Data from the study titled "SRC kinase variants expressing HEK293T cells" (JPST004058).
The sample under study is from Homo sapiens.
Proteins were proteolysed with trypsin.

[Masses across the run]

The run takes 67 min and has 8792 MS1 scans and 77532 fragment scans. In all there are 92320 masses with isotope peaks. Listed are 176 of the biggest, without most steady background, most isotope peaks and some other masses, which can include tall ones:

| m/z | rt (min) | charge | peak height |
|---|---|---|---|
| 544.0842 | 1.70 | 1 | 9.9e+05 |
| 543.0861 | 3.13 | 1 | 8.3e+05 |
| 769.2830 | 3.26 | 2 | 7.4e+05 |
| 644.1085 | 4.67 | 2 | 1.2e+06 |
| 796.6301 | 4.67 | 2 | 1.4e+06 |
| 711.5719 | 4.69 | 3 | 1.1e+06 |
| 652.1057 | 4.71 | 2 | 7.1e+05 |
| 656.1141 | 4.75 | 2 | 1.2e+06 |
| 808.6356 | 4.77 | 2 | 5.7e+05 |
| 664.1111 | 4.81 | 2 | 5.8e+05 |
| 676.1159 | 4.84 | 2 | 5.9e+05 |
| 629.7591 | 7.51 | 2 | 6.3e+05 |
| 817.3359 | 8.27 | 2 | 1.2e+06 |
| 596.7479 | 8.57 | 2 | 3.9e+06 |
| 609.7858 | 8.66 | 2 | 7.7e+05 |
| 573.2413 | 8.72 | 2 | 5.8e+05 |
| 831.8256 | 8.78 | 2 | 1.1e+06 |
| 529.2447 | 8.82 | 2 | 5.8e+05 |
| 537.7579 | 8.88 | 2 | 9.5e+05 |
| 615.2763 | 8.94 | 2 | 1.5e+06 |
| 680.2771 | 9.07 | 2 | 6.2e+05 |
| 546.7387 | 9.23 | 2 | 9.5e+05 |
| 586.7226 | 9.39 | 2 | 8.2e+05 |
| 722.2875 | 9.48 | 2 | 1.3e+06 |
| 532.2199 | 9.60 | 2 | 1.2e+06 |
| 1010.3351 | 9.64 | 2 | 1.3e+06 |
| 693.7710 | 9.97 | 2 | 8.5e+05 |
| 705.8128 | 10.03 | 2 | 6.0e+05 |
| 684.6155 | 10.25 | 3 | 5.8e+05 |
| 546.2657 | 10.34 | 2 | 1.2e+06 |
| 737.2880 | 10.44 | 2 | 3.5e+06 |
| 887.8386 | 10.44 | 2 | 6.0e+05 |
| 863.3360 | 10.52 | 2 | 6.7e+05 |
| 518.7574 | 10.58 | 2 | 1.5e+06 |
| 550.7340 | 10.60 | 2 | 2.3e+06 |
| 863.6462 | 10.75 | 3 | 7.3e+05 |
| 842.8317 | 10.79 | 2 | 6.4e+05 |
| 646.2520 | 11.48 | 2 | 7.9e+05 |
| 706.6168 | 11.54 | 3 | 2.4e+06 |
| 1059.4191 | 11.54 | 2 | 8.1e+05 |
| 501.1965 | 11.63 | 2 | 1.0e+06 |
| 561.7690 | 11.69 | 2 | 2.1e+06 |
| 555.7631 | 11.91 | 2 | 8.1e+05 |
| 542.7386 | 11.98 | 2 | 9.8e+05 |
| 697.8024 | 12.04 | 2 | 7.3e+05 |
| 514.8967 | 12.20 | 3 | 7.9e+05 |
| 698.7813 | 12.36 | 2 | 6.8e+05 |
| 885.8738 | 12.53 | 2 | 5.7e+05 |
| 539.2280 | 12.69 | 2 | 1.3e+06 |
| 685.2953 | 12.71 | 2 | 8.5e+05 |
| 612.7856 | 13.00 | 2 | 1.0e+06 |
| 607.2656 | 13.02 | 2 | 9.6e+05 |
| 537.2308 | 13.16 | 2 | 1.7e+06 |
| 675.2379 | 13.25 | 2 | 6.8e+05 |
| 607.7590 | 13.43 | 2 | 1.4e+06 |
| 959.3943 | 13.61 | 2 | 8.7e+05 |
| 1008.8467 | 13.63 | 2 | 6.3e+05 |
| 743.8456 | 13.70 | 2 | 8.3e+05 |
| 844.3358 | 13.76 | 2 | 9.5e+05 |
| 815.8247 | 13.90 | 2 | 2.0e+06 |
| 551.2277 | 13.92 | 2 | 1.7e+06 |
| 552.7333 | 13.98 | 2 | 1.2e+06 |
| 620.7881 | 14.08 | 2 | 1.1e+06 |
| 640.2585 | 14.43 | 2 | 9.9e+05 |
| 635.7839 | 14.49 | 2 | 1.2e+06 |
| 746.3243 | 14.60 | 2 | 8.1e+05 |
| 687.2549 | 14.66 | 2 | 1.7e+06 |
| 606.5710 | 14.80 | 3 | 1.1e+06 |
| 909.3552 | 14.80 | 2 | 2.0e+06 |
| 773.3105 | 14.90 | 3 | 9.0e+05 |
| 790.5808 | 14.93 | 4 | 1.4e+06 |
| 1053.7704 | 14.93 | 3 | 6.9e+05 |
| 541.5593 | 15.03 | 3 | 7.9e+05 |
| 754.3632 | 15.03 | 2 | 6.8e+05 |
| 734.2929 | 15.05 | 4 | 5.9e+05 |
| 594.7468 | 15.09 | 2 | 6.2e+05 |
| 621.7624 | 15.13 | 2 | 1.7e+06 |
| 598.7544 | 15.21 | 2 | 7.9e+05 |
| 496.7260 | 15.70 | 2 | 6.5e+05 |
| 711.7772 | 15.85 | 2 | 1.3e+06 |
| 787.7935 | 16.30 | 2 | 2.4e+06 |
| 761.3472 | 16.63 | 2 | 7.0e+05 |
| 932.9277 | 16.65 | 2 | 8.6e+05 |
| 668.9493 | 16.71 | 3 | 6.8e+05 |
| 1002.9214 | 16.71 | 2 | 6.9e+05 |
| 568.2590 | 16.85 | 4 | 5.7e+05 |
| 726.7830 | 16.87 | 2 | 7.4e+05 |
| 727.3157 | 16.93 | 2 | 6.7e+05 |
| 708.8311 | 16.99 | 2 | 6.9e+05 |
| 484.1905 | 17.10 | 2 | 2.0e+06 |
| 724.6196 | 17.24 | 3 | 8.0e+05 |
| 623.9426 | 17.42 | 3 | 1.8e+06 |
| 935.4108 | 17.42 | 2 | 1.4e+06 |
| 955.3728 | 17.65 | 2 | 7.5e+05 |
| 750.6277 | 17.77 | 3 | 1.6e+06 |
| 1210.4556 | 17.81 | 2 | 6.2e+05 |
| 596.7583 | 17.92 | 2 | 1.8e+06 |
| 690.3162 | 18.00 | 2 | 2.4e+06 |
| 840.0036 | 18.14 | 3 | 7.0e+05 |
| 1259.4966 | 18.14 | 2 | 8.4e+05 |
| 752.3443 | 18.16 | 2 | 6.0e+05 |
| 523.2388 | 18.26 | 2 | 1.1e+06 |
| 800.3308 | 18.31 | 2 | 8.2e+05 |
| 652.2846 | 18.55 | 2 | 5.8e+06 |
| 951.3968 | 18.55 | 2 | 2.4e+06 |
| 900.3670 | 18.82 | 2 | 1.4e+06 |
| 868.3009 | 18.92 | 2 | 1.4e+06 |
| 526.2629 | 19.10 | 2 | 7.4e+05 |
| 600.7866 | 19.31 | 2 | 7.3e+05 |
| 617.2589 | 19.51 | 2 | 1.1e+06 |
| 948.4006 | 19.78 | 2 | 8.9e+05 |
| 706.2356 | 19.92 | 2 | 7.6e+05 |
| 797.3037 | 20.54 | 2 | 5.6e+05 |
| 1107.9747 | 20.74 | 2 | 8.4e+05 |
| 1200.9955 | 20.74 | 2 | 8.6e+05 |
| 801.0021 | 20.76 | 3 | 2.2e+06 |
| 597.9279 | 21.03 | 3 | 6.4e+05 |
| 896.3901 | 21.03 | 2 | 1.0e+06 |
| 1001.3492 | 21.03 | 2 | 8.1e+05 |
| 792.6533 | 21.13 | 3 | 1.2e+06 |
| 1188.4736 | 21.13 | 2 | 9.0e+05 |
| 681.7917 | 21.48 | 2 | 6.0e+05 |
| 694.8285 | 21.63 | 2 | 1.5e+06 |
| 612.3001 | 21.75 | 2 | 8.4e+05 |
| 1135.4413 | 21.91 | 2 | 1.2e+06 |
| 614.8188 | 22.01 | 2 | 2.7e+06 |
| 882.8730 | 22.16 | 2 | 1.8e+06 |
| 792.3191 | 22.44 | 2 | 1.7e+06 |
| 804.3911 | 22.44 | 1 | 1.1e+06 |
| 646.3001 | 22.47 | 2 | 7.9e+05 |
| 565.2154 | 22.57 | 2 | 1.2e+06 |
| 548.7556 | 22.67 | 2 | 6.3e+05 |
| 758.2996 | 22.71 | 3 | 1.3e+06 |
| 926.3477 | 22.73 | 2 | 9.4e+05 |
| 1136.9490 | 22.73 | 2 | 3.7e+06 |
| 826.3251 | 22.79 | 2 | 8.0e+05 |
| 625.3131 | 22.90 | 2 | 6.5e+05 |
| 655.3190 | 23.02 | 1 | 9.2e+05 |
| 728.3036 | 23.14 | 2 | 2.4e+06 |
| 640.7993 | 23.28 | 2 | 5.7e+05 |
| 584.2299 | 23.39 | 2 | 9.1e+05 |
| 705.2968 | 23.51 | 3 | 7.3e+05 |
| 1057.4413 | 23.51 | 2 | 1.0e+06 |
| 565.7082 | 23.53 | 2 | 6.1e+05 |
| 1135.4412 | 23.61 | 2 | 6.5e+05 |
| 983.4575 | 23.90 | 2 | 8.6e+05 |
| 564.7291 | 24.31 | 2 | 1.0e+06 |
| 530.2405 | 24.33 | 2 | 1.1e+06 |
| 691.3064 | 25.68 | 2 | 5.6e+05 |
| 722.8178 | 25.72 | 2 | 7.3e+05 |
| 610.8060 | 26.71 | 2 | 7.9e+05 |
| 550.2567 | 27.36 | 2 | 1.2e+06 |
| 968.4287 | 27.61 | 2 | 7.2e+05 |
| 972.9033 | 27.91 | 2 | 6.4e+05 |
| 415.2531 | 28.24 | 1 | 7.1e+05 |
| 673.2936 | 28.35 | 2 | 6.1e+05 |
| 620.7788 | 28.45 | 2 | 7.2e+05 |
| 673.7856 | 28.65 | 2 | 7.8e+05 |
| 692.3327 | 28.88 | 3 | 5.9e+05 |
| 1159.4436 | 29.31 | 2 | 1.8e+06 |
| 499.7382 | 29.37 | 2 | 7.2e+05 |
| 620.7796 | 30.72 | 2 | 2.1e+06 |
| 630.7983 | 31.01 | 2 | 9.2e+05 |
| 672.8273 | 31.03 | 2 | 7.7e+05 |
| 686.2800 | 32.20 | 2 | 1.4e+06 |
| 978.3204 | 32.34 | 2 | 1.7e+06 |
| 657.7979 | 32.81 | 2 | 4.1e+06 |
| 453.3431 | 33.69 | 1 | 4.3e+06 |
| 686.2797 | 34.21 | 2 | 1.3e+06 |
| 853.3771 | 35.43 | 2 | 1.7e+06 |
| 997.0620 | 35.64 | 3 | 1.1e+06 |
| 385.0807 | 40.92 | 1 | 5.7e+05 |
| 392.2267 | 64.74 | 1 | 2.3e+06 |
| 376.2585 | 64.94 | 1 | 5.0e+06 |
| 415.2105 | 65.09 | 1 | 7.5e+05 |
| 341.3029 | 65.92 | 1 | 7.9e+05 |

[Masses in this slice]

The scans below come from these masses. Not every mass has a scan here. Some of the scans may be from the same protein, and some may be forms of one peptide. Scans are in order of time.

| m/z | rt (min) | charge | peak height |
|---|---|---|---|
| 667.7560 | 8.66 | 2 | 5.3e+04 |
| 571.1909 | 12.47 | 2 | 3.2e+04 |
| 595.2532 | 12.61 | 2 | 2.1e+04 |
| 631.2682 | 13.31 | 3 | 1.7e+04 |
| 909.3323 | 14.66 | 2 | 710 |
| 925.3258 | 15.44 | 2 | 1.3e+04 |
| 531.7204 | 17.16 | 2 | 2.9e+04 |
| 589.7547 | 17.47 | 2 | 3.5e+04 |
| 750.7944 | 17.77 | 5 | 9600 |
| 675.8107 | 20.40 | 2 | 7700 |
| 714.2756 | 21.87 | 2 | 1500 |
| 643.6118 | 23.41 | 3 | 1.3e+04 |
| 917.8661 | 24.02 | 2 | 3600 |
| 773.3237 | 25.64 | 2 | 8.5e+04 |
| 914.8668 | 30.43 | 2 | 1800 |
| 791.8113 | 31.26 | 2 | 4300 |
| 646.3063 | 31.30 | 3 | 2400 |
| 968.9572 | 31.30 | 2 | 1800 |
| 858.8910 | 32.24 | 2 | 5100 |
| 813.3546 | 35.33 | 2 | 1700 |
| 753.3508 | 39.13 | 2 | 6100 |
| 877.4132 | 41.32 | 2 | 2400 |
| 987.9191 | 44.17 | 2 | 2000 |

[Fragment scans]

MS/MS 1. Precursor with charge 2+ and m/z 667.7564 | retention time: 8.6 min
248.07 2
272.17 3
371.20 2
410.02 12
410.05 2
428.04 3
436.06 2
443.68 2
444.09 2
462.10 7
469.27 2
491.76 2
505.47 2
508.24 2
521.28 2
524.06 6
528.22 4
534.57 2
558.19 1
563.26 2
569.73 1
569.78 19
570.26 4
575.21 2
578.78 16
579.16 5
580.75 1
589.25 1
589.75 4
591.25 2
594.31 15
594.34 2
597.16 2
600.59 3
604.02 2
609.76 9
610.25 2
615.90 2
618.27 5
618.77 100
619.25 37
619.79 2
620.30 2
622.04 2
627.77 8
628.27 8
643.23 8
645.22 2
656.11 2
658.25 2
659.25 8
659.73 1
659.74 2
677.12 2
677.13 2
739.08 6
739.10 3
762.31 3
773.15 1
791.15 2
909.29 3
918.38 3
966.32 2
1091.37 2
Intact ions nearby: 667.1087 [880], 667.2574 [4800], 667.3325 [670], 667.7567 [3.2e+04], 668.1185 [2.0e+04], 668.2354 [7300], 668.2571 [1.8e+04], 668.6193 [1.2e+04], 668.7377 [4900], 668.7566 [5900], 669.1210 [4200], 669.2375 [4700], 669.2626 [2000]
Candidate sequences:
#1 SRSY[Phospho]S[Phospho]PAHNR - medium, 65%
#2 SRS[Phospho]YS[Phospho]PAHNR - very low, 10%
#3 SRS[Phospho]Y[Phospho]SPAHNR - very low, 5%
The doubt is over which residue is modified.
Ion assignments (best match): 594.31 -> y5 | 618.77 -> p-98^2 | 643.23 -> b5-98 | 659.25 -> p-17^2 | 909.29 -> b7 | 1091.37 -> y8

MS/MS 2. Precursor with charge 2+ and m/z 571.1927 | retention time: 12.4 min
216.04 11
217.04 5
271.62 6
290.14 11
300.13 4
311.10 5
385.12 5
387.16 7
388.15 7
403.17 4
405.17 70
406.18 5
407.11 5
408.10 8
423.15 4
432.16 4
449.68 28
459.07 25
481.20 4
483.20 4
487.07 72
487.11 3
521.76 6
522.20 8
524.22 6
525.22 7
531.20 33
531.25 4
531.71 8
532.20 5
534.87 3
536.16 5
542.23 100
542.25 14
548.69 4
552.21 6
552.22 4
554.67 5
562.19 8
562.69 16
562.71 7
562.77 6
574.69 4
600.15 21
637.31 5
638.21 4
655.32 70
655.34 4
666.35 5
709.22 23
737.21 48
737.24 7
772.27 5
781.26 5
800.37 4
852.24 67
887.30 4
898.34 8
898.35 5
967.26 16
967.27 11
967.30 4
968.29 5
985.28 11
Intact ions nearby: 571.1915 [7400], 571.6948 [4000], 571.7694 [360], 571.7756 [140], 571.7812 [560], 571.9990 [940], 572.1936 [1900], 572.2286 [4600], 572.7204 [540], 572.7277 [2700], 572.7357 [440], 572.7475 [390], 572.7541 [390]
Candidate sequences:
#1 Y[Phospho]Y[Phospho]LHDDR - high, 99%
Ion assignments: 216.04 -> a1 | 271.62 -> y4^2 | 290.14 -> y2 | 387.16 -> y3-18 | 388.15 -> y3-17 | 405.17 -> y3 | 449.68 -> y6^2 | 459.07 -> a2 | 481.20 -> internal LHDD | 487.07 -> b2 | 522.20 -> p-98^2 | 524.22 -> y4-18 | 542.23 -> y4 | 562.19 -> p-18^2 | 562.69 -> p-17^2 | 600.15 -> b3 | 637.31 -> y5-18 | 655.32 -> y5 | 709.22 -> a4 | 737.21 -> b4 | 852.24 -> b5 | 898.35 -> y6 | 967.26 -> b6

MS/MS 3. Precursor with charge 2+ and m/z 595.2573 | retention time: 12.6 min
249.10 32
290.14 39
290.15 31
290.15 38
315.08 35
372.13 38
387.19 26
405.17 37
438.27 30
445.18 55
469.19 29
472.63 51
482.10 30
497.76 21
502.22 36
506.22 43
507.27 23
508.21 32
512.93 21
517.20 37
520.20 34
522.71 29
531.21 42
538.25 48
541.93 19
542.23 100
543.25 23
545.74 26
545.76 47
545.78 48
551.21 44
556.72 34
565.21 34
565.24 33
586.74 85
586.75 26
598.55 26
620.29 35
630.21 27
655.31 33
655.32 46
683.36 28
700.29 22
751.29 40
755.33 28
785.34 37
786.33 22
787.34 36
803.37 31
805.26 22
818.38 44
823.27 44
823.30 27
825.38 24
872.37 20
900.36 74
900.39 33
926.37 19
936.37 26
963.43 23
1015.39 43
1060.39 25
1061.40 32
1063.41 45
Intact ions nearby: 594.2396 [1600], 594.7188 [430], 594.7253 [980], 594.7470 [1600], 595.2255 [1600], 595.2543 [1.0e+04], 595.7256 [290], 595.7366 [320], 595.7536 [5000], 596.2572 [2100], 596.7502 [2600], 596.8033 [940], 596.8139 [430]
Against scan 2, this peptide measures about 48.13 Da heavier. Shared peaks include that scan's y2, y3, y4 and y5. Shifted by that mass: scan 2's b4 to 785.34 (b5 here), b5 to 900.36 (b6 here), b6 to 1015.39 (b7 here).
Candidate sequences:
#1 KY[Phospho]YLHDDR - high, 99%
Ion assignments: 290.15 -> y2 | 372.13 -> b2 | 405.17 -> y3 | 508.21 -> b7^2 | 531.21 -> y7^2 | 542.23 -> y4 | 586.74 -> p-17^2 | 655.31 -> y5 | 785.34 -> b5 | 818.38 -> y6 | 872.37 -> a6 | 900.36 -> b6 | 1015.39 -> b7 | 1061.40 -> y7

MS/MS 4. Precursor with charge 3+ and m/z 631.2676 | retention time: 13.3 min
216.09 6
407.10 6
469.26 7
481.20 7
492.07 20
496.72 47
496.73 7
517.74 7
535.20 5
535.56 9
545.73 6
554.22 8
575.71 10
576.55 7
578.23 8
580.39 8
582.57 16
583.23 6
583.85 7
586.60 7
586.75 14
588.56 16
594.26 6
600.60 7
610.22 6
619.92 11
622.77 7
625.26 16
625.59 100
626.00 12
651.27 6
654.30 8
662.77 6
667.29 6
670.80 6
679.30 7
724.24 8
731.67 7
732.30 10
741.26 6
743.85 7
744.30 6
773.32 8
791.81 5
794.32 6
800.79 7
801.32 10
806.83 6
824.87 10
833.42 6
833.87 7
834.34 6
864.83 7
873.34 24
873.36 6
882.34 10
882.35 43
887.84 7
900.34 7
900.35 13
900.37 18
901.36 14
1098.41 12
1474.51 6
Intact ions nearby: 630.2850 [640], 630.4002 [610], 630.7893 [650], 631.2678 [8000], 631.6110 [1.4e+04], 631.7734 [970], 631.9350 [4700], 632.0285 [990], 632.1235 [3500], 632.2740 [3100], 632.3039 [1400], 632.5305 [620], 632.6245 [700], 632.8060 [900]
Candidate sequences:
#1 KYY[Phospho]LHDDREGEGSDK - low, 50%
#2 KY[Phospho]YLHDDREGEGSDK - low, 40%
The doubt is over which residue is modified.
Ion assignments (best match): 407.10 -> internal YY[Phospho] | 481.20 -> internal LHDD | 496.72 -> y9^2 | 535.20 -> b3 | 554.22 -> y10^2 | 622.77 -> y11^2 | 625.26 -> p-18^3 | 625.59 -> p-17^3 | 679.30 -> y12^2 | 791.81 -> y13-18^2 | 806.83 -> b13-18^2 | 864.83 -> b14-17^2 | 873.34 -> b14^2 | 882.35 -> y14^2 | 900.37 -> b6

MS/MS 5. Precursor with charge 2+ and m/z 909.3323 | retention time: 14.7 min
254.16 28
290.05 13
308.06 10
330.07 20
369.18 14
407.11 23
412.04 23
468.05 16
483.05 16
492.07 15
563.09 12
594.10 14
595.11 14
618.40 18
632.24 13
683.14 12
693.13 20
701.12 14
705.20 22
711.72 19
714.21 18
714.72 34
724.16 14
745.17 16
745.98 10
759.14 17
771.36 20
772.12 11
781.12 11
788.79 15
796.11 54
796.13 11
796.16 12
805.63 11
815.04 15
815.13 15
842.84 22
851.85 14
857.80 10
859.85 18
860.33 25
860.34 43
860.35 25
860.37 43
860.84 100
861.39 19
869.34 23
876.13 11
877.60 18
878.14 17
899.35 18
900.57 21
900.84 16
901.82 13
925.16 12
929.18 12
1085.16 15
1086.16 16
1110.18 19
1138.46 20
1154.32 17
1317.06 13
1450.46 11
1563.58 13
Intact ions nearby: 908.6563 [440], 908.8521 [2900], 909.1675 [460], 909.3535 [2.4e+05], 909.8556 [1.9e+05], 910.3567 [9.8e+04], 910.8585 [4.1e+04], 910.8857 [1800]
Candidate sequences:
#1 RPDPDS[Phospho]DEDEDYER - low, 60%
Ion assignments: 254.16 -> b2 | 369.18 -> b3 | 860.34 -> p-98^2 | 1563.58 -> y13-98

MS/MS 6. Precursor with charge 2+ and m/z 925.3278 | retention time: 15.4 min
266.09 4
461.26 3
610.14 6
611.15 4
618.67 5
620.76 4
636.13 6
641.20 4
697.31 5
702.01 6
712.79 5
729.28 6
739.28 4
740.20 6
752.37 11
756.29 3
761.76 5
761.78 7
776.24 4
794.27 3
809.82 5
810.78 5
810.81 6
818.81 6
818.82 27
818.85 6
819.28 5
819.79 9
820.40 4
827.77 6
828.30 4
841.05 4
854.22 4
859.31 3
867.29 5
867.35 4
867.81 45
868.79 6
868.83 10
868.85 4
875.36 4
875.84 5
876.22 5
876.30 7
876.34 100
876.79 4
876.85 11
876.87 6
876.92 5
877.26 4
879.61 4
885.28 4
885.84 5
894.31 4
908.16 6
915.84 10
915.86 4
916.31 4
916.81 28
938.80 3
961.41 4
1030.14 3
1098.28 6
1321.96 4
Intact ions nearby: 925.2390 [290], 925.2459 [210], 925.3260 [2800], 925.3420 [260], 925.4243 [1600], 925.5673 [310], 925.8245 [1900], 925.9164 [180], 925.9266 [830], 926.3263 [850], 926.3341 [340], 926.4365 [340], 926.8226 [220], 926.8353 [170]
Candidate sequences:
#1 DPDS[Phospho]DEDEDYERER - high, 99%
Ion assignments: 610.14 -> b5 | 620.76 -> y9^2 | 641.20 -> b6-98 | 712.79 -> y11-98^2 | 752.37 -> y5 | 761.78 -> y11^2 | 810.78 -> y12-17^2 | 818.82 -> y13-98^2 | 819.28 -> y12^2 | 819.79 -> y12^2 iso1 | 854.22 -> b7 | 859.31 -> y13-17^2 | 867.81 -> y13^2 | 876.34 -> p-98^2 | 885.28 -> b8-98 | 916.31 -> p-18^2 | 916.81 -> p-17^2 | 1098.28 -> b9

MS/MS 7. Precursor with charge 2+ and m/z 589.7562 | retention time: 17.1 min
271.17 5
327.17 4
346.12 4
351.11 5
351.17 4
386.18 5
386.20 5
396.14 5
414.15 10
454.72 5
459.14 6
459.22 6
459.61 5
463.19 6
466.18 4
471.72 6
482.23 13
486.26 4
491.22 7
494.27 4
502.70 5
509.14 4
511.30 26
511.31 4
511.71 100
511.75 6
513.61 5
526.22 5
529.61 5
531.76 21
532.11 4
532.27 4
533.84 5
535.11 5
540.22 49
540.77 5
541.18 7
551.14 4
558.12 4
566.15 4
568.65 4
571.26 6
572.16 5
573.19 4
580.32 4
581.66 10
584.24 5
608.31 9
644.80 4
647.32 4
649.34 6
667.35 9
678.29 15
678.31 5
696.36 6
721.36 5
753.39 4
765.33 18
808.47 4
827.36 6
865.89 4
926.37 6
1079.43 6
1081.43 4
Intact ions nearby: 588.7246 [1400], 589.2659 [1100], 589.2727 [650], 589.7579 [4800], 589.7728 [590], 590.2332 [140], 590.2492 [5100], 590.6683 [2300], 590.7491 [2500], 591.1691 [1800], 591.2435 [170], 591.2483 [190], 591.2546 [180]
Candidate sequences:
#1 VGPC[Carbamidomethyl]SS[Phospho]PPAAR - high, 99%
Ion assignments: 463.19 -> y8^2 | 494.27 -> y5-17 | 502.70 -> y9-18^2 | 511.30 -> y5 | 511.71 -> y9^2 | 540.22 -> y10^2 | 540.77 -> p-98^2 | 580.32 -> y6-98 | 667.35 -> y7-98 | 678.29 -> y6 | 765.33 -> y7 | 1079.43 -> y10

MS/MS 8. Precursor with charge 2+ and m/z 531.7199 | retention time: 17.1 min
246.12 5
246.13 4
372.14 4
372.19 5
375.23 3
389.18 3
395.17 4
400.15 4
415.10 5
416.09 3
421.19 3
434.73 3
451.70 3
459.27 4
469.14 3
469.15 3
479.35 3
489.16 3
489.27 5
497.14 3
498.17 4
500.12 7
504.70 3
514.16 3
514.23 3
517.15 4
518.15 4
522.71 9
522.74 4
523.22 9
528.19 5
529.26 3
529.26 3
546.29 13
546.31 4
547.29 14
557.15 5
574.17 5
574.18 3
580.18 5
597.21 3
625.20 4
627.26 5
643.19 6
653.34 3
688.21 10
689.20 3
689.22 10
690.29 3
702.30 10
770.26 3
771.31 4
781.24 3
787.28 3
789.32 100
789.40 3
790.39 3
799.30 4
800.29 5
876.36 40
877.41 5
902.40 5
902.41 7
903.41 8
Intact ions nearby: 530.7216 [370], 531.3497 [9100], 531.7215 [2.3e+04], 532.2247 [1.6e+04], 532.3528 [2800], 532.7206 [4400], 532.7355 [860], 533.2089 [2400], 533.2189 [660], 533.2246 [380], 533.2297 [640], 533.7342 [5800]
Candidate sequences:
#1 C[Carbamidomethyl]LY[Phospho]GNVEK - high, 99%
Ion assignments: 246.12 -> a2 | 375.23 -> y3 | 395.17 -> y6^2 | 415.10 -> internal Y[Phospho]GN | 451.70 -> y7^2 | 489.16 -> a3 | 489.27 -> y4 | 517.15 -> b3 | 522.71 -> p-18^2 | 529.26 -> y5-17 | 546.29 -> y5 | 574.17 -> b4 | 688.21 -> b5 | 770.26 -> b6-17 | 771.31 -> y6-18 | 787.28 -> b6 | 789.32 -> y6 | 902.40 -> y7

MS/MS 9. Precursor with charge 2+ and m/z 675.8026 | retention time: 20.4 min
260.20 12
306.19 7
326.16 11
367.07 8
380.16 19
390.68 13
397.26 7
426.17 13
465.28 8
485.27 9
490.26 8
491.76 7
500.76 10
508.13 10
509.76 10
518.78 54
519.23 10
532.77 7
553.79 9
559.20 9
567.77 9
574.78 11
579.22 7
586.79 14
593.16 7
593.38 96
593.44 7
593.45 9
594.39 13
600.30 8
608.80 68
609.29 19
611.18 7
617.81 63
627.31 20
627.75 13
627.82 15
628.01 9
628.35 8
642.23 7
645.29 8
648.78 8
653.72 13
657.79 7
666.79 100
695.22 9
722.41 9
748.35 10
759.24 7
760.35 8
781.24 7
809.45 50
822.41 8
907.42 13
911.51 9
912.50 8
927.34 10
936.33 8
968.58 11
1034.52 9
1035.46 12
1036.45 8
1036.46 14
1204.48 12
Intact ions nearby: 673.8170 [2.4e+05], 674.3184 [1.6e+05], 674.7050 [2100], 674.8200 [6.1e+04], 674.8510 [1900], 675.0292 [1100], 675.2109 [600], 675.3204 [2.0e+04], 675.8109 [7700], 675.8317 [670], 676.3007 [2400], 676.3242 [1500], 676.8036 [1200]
Candidate sequences:
#1 ESS[Phospho]GTSEPVHLK - medium, 70%
#2 ESSGT[Phospho]SEPVHLK - very low, 20%
The doubt is over which residue is modified.
Ion assignments (best match): 260.20 -> y2 | 397.26 -> y3 | 518.78 -> y10-98^2 | 567.77 -> y10^2 | 593.38 -> y5 | 611.18 -> b6-18 | 666.79 -> p-18^2 | 722.41 -> y6 | 809.45 -> y7 | 936.33 -> b9-18 | 1204.48 -> b11

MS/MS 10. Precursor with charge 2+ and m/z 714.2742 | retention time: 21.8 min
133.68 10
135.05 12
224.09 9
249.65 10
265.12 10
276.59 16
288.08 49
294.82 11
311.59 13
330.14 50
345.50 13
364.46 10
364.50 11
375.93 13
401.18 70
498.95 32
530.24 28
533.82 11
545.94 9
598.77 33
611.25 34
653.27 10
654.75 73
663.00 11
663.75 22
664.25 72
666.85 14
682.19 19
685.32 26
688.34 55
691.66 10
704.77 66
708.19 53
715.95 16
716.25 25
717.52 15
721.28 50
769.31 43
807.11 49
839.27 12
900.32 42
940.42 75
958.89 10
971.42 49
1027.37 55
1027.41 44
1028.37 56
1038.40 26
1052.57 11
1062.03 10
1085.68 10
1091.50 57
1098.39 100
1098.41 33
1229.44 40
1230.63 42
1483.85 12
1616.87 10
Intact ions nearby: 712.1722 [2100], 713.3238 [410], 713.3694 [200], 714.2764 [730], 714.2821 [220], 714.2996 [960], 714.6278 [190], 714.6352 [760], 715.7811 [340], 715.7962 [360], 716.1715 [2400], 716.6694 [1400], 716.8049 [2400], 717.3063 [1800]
Candidate sequences:
#1 TPMAEEYSEY[Phospho]K - medium, 80%
#2 TPMAEEY[Phospho]SEYK - very low, 20%
The doubt is over which residue is modified.
Ion assignments (best match): 330.14 -> b3 | 401.18 -> b4 | 530.24 -> b5 | 654.75 -> y10-18^2 | 663.75 -> y10^2 | 721.28 -> internal PMAEEY | 1027.37 -> y7 | 1038.40 -> b9 | 1098.39 -> y8 | 1229.44 -> y9

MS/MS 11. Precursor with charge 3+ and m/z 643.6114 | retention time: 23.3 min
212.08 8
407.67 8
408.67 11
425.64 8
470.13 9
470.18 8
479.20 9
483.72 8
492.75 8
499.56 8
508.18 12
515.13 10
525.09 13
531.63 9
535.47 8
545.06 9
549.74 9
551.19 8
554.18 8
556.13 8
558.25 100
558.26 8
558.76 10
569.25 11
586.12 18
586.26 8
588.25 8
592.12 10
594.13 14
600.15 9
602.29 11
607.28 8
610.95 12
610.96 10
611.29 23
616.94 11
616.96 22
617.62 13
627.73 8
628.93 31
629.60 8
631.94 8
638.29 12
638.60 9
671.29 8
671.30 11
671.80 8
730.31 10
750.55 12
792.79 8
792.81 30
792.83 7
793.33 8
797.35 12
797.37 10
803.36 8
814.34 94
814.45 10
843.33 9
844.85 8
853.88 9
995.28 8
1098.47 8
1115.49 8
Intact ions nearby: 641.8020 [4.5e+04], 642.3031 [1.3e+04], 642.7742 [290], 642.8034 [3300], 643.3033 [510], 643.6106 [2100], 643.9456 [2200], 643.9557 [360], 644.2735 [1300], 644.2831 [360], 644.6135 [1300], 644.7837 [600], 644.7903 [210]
Candidate sequences:
#1 RNREEEWDPEY[Phospho]TPK - fairly high, 90%
Ion assignments: 407.67 -> y6^2 | 549.74 -> b8-17^2 | 558.25 -> b8^2 | 588.25 -> y4 | 610.95 -> p-98^3 | 671.29 -> b10^2 | 671.80 -> b10^2 iso1 | 792.81 -> b11^2 | 797.35 -> b6-17 | 814.34 -> y6 | 843.33 -> b12^2 | 1098.47 -> b8-17 | 1115.49 -> b8

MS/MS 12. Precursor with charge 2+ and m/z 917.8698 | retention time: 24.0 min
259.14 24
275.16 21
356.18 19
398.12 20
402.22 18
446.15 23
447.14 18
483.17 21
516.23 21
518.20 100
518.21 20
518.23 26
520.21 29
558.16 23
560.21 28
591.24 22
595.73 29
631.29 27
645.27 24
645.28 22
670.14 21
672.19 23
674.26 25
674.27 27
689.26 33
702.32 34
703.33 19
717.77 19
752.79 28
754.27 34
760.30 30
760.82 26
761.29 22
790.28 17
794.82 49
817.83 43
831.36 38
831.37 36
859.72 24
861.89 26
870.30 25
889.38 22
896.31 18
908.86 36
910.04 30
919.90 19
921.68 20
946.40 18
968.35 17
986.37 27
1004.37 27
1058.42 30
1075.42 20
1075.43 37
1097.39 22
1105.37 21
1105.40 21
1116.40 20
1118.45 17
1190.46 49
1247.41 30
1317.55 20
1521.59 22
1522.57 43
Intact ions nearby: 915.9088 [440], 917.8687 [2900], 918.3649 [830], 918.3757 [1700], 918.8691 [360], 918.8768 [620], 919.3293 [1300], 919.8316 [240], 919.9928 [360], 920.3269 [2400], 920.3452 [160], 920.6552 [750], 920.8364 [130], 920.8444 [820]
Candidate sequences:
#1 EAISDEDEDEALY[Phospho]QK - high, 99%
Ion assignments: 447.14 -> internal SDED | 516.23 -> b5 | 518.20 -> y3 | 595.73 -> y9^2 | 631.29 -> y4 | 645.27 -> b6 | 702.32 -> y5 | 717.77 -> y11^2 | 752.79 -> y12-17^2 | 760.30 -> b7 | 761.29 -> y12^2 | 817.83 -> y13^2 | 831.37 -> y6 | 908.86 -> p-18^2 | 946.40 -> y7 | 986.37 -> b9-18 | 1004.37 -> b9 | 1058.42 -> y8-17 | 1075.43 -> y8 | 1190.46 -> y9 | 1317.55 -> b12 | 1521.59 -> y12

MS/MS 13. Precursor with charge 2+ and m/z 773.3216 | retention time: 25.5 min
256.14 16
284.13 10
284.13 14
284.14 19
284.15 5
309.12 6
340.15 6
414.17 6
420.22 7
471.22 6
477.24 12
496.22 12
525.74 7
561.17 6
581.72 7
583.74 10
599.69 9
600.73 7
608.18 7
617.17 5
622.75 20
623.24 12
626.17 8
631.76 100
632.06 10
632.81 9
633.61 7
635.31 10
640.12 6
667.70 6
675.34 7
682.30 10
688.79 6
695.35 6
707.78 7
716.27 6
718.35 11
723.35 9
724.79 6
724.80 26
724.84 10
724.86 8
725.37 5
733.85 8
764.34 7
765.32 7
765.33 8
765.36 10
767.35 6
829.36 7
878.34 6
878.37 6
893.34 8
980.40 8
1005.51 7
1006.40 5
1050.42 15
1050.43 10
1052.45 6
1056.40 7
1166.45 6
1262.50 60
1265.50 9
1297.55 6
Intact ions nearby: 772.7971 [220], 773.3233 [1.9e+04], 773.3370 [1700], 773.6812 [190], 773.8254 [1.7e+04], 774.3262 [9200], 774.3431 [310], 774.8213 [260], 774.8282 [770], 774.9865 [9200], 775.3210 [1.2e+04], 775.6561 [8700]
Candidate sequences:
#1 PWPDATY[Phospho]GTGSASR - high, 98%
Ion assignments: 256.14 -> a2 | 284.13 -> internal PDA | 284.14 -> b2 | 420.22 -> y4 | 477.24 -> y5 | 496.22 -> b4 | 622.75 -> y12-18^2 | 623.24 -> y12-17^2 | 631.76 -> y12^2 | 635.31 -> y7 | 724.79 -> y13^2 | 878.34 -> y8 | 1050.42 -> y10 | 1262.50 -> y12

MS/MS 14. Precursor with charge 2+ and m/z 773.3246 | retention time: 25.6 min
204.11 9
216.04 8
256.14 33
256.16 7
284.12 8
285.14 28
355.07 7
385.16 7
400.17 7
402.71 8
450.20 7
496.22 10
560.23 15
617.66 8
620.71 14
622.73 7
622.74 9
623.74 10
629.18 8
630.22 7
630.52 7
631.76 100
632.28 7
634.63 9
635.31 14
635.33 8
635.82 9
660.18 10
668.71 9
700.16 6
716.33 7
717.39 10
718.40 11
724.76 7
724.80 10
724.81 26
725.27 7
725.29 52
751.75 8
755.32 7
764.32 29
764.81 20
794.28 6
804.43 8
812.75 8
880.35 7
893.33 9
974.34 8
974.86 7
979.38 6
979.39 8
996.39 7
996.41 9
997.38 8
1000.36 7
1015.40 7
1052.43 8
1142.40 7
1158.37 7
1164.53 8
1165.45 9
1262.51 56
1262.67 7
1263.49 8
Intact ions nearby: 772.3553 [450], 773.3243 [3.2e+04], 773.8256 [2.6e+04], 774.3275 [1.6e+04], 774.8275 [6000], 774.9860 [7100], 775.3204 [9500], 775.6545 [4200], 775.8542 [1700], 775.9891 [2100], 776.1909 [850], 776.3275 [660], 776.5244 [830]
The same precursor as scan 13 and at about the same time. Shared peaks include that scan's b4, y7, y12, y12^2 and y13^2.
Candidate sequences:
#1 PWPDATY[Phospho]GTGSASR - medium, 75%
Ion assignments: 496.22 -> b4 | 631.76 -> y12^2 | 635.31 -> y7 | 724.80 -> y13^2 | 764.32 -> p-18^2 | 764.81 -> p-17^2 | 893.33 -> b7-18 | 979.39 -> y9 | 1165.45 -> y11 | 1262.51 -> y12

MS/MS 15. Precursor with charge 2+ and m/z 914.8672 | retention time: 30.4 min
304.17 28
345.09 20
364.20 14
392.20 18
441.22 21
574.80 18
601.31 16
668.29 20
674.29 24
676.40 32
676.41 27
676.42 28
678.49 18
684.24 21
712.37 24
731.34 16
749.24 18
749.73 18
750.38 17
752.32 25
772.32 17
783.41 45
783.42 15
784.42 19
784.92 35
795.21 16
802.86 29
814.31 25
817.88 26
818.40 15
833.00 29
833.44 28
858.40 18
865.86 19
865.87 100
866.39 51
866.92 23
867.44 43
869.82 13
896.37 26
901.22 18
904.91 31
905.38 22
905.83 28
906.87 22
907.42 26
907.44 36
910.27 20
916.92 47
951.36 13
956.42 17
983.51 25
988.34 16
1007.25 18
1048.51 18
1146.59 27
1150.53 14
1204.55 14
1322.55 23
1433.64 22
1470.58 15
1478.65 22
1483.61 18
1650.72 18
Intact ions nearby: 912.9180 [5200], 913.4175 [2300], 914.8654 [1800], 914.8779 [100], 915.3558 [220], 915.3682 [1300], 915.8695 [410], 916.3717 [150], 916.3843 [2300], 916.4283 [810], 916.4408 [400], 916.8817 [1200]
Candidate sequences:
#1 GS[Phospho]QSY[Phospho]YTVAHAISER - low, 40%
#2 GSQS[Phospho]Y[Phospho]YTVAHAISER - very low, 25%
#3 GS[Phospho]QS[Phospho]YYTVAHAISER - very low, 10%
#4 GS[Phospho]QSYY[Phospho]TVAHAISER - very low, 10%
The doubt is over which residue is modified.
Ion assignments (best match): 712.37 -> y6 | 783.41 -> y7 | 802.86 -> y13^2 | 865.87 -> p-98^2 | 983.51 -> y9 | 1146.59 -> y10

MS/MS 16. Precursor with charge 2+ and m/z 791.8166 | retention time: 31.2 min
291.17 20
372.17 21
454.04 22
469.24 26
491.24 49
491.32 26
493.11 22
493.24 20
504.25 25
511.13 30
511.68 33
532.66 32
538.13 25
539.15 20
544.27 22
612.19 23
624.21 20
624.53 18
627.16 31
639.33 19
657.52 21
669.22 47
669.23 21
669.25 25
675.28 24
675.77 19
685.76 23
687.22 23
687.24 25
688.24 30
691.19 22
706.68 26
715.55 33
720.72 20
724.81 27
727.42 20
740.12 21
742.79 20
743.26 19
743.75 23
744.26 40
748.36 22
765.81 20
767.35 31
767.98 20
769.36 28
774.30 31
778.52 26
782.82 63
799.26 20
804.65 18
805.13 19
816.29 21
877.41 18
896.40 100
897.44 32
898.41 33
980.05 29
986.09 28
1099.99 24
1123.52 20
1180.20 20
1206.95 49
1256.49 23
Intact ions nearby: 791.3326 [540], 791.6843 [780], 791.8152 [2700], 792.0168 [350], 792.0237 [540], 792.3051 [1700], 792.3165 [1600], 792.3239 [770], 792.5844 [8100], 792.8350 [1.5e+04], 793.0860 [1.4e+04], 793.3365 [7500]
Candidate sequences:
#1 EY[Phospho]SNIEEFAEGSK - very low, 35%
#2 EYS[Phospho]NIEEFAEGSK - very low, 15%
The doubt is over which residue is modified.
Ion assignments (best match): 291.17 -> y3 | 372.17 -> internal IEE | 491.24 -> y5 | 669.23 -> b5-18 | 687.24 -> b5 | 767.35 -> y7 | 782.82 -> p-18^2 | 799.26 -> b6-17 | 816.29 -> b6 | 896.40 -> y8 | 1123.52 -> y10

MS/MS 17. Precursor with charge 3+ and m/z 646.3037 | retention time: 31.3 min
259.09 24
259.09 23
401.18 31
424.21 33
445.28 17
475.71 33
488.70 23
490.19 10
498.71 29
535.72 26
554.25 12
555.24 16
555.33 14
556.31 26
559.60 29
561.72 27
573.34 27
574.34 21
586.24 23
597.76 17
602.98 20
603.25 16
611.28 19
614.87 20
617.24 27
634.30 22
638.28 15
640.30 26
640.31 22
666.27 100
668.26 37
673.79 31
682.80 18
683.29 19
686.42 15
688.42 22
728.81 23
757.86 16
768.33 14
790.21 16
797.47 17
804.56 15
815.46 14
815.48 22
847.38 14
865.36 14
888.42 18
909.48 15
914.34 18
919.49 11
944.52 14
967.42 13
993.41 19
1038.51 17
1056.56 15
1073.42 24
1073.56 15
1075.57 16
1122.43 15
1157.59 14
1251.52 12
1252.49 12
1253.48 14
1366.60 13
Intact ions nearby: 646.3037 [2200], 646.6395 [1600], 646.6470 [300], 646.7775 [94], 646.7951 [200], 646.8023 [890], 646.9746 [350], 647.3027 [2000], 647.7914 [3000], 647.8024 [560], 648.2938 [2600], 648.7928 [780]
Candidate sequences:
#1 HATIY[Phospho]PTEEELQAVQK - fairly high, 90%
Ion assignments: 445.28 -> y4 | 556.31 -> y5-17 | 561.72 -> b9^2 | 573.34 -> y5 | 617.24 -> b10-18^2 | 638.28 -> a5 | 640.30 -> p-18^3 | 666.27 -> b5 | 673.79 -> b11-18^2 | 682.80 -> b11^2 | 683.29 -> b11^2 iso1 | 686.42 -> y6 | 757.86 -> y12^2 | 797.47 -> y7-18 | 815.46 -> y7 | 944.52 -> y8 | 993.41 -> b8 | 1073.56 -> y9 | 1122.43 -> b9 | 1157.59 -> y10-17 | 1251.52 -> b10

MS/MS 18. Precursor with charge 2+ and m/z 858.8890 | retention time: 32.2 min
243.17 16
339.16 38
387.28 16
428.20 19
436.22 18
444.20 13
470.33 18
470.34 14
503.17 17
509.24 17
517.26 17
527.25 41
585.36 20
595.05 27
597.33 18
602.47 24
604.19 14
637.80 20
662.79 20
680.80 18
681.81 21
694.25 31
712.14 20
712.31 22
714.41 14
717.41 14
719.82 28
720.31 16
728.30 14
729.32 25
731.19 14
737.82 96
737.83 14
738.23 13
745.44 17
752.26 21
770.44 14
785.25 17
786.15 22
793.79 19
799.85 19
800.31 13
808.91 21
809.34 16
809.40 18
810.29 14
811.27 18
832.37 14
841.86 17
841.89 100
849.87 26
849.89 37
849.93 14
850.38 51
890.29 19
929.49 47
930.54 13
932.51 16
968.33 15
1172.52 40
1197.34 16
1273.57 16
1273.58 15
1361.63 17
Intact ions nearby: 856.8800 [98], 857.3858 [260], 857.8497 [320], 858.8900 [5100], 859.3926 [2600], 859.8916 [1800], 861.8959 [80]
Candidate sequences:
#1 ELNSTY[Phospho]SEQDPLLK - high, 98%
Ion assignments: 243.17 -> y2-17 | 339.16 -> b3-18 | 444.20 -> b4 | 470.33 -> y4 | 527.25 -> b5-18 | 585.36 -> y5 | 680.80 -> y11^2 | 729.32 -> y12-17^2 | 737.83 -> y12^2 | 849.89 -> p-18^2 | 850.38 -> p-17^2 | 929.49 -> y8 | 1172.52 -> y9 | 1273.57 -> y10

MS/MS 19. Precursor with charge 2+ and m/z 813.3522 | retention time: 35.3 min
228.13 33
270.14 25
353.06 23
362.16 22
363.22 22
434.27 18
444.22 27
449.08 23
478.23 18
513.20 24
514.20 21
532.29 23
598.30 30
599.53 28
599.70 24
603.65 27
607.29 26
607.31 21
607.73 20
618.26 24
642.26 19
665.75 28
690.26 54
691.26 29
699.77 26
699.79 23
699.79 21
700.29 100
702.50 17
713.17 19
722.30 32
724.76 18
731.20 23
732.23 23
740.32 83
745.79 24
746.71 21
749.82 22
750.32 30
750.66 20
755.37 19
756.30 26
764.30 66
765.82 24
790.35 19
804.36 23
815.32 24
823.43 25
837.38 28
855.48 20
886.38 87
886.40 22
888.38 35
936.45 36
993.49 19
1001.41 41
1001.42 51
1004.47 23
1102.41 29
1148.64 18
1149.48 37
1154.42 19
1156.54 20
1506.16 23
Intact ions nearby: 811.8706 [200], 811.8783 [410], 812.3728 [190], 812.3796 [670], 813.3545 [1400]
Candidate sequences:
#1 GAVYSFDPVGSY[Phospho]QR - fairly high, 95%
Ion assignments: 228.13 -> b3 | 478.23 -> b5 | 607.29 -> b6-18 | 618.26 -> y10^2 | 690.26 -> y5 | 699.79 -> y11^2 | 740.32 -> b7 | 804.36 -> p-18^2 | 837.38 -> b8 | 886.38 -> y7 | 936.45 -> b9 | 993.49 -> b10 | 1001.41 -> y8

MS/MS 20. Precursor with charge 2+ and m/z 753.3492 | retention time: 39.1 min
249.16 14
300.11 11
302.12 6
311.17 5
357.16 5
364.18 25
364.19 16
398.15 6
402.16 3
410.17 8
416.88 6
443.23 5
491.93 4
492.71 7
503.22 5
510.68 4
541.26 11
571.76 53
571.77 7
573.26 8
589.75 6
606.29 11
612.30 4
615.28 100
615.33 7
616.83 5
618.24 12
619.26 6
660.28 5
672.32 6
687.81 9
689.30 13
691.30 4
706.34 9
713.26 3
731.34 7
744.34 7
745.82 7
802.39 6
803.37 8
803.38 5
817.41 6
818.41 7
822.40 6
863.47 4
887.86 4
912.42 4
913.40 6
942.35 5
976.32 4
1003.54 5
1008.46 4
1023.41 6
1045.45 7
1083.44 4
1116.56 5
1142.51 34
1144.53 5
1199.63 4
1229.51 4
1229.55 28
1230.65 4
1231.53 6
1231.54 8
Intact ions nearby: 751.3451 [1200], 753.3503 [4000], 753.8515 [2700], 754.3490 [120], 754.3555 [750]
Candidate sequences:
#1 YISPDQLADLY[Phospho]K - high, 99%
Ion assignments: 249.16 -> a2 | 364.18 -> b3 | 443.23 -> b4-18 | 503.22 -> y3 | 571.76 -> y9^2 | 615.28 -> y10^2 | 618.24 -> y4 | 689.30 -> y5 | 744.34 -> p-18^2 | 817.41 -> b7 | 912.42 -> y7-18 | 913.40 -> y7-17 | 1045.45 -> y8 | 1116.56 -> b10 | 1142.51 -> y9 | 1229.55 -> y10

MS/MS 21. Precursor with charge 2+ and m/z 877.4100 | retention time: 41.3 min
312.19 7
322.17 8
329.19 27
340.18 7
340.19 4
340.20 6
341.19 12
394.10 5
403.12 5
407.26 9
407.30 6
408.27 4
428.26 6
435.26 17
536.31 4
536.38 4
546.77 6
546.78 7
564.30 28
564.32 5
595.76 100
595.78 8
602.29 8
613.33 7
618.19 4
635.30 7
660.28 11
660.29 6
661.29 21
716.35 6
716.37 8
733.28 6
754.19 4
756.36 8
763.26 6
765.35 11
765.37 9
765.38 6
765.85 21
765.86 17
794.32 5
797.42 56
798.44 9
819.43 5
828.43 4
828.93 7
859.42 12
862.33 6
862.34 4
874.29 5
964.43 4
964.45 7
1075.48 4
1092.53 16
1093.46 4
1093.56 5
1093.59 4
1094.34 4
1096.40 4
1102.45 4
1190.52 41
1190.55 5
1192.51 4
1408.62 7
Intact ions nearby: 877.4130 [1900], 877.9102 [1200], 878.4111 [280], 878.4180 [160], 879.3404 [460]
Candidate sequences:
#1 LLSYSPES[Phospho]LQYM[Oxidation]VK - fairly high, 85%
Ion assignments: 394.10 -> internal PES[Phospho] | 536.31 -> a5 | 546.77 -> y9-98^2 | 564.30 -> b5 | 595.76 -> y9^2 | 797.42 -> y6 | 859.42 -> b8-98 | 1093.46 -> y8 | 1190.52 -> y9

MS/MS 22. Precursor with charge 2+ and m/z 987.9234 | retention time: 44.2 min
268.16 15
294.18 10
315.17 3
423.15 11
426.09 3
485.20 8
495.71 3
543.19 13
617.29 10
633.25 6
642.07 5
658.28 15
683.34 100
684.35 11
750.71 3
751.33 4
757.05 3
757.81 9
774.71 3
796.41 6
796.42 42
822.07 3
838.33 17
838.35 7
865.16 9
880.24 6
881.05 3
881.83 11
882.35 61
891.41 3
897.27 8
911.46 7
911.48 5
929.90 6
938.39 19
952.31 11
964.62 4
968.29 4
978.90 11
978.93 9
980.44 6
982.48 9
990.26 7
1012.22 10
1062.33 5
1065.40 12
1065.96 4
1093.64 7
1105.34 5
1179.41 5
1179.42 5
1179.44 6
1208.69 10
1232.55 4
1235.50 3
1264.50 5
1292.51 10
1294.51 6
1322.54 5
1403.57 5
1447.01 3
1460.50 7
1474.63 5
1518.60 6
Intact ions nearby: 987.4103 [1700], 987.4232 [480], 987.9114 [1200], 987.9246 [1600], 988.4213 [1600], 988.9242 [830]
Candidate sequences:
#1 VISYGDDY[Phospho]ADLPEYFK - fairly high, 90%
#2 VISY[Phospho]GDDYADLPEYFK - very low, 5%
The doubt is over which residue is modified.
Ion assignments (best match): 294.18 -> y2 | 423.15 -> internal SYGD | 543.19 -> internal Y[Phospho]ADL | 617.29 -> b6-18 | 683.34 -> y5 | 796.42 -> y6 | 838.33 -> y13^2 | 938.39 -> y15^2 | 978.93 -> p-18^2 | 982.48 -> y8 | 1179.42 -> b10 | 1292.51 -> b11 | 1322.54 -> y10-18 | 1518.60 -> b13

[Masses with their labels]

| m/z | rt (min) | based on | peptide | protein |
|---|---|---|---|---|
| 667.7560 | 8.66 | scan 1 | SRSY[Phospho]S[Phospho]PAHNR (site uncertain) | THRAP3 |
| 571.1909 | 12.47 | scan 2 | Y[Phospho]Y[Phospho]LHDDR | THRAP3 |
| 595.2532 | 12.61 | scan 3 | KY[Phospho]YLHDDR | THRAP3 |
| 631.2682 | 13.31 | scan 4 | KYY[Phospho]LHDDREGEGSDK (site uncertain) | THRAP3 |
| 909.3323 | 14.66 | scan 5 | RPDPDS[Phospho]DEDEDYER (uncertain) | RBM17, if the peptide is right |
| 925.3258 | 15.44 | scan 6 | DPDS[Phospho]DEDEDYERER | RBM17 |
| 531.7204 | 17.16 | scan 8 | C[Carbamidomethyl]LY[Phospho]GNVEK | HNRNPL |
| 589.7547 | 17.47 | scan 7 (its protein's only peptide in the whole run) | VGPC[Carbamidomethyl]SS[Phospho]PPAAR | DLG5 (rests on one peptide) |
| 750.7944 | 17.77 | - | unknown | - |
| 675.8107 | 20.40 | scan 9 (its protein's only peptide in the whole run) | ESS[Phospho]GTSEPVHLK (site uncertain) | RASA2 (rests on one peptide) |
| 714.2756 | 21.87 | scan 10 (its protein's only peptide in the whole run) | TPMAEEYSEY[Phospho]K (site uncertain) | FAM13A (rests on one peptide) |
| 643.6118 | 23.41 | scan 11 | RNREEEWDPEY[Phospho]TPK | THRAP3 |
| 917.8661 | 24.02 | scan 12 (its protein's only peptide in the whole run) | EAISDEDEDEALY[Phospho]QK | TANGO6 (rests on one peptide) |
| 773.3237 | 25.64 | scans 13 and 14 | PWPDATY[Phospho]GTGSASR | THRAP3 |
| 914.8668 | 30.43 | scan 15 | GS[Phospho]QSY[Phospho]YTVAHAISER (site uncertain) | SMARCA2 |
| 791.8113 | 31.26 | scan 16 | EY[Phospho]SNIEEFAEGSK (only a guess) | HNRNPDL, if the peptide is right |
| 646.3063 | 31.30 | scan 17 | HATIY[Phospho]PTEEELQAVQK | ZFR |
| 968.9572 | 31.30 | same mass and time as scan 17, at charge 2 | HATIY[Phospho]PTEEELQAVQK | ZFR |
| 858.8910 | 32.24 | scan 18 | ELNSTY[Phospho]SEQDPLLK | UTP20 |
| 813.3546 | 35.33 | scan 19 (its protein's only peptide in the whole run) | GAVYSFDPVGSY[Phospho]QR | PSMB1 (rests on one peptide) |
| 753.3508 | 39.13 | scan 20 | YISPDQLADLY[Phospho]K | ENO1 |
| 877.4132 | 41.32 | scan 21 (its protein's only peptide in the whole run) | LLSYSPES[Phospho]LQYM[Oxidation]VK | THADA (rests on one peptide) |
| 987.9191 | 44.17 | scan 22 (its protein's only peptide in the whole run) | VISYGDDY[Phospho]ADLPEYFK (site uncertain) | FAM118B (rests on one peptide) |

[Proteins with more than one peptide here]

- Scans 1, 2, 3, 4, 11 and 13: 6 peptides of Thyroid hormone receptor-associated protein 3 (THRAP3, Q9Y2W1). These scans cover residues 51-60, 222-235, 863-876 and 879-893 of its 955 residues. Scan 14 may belong here too.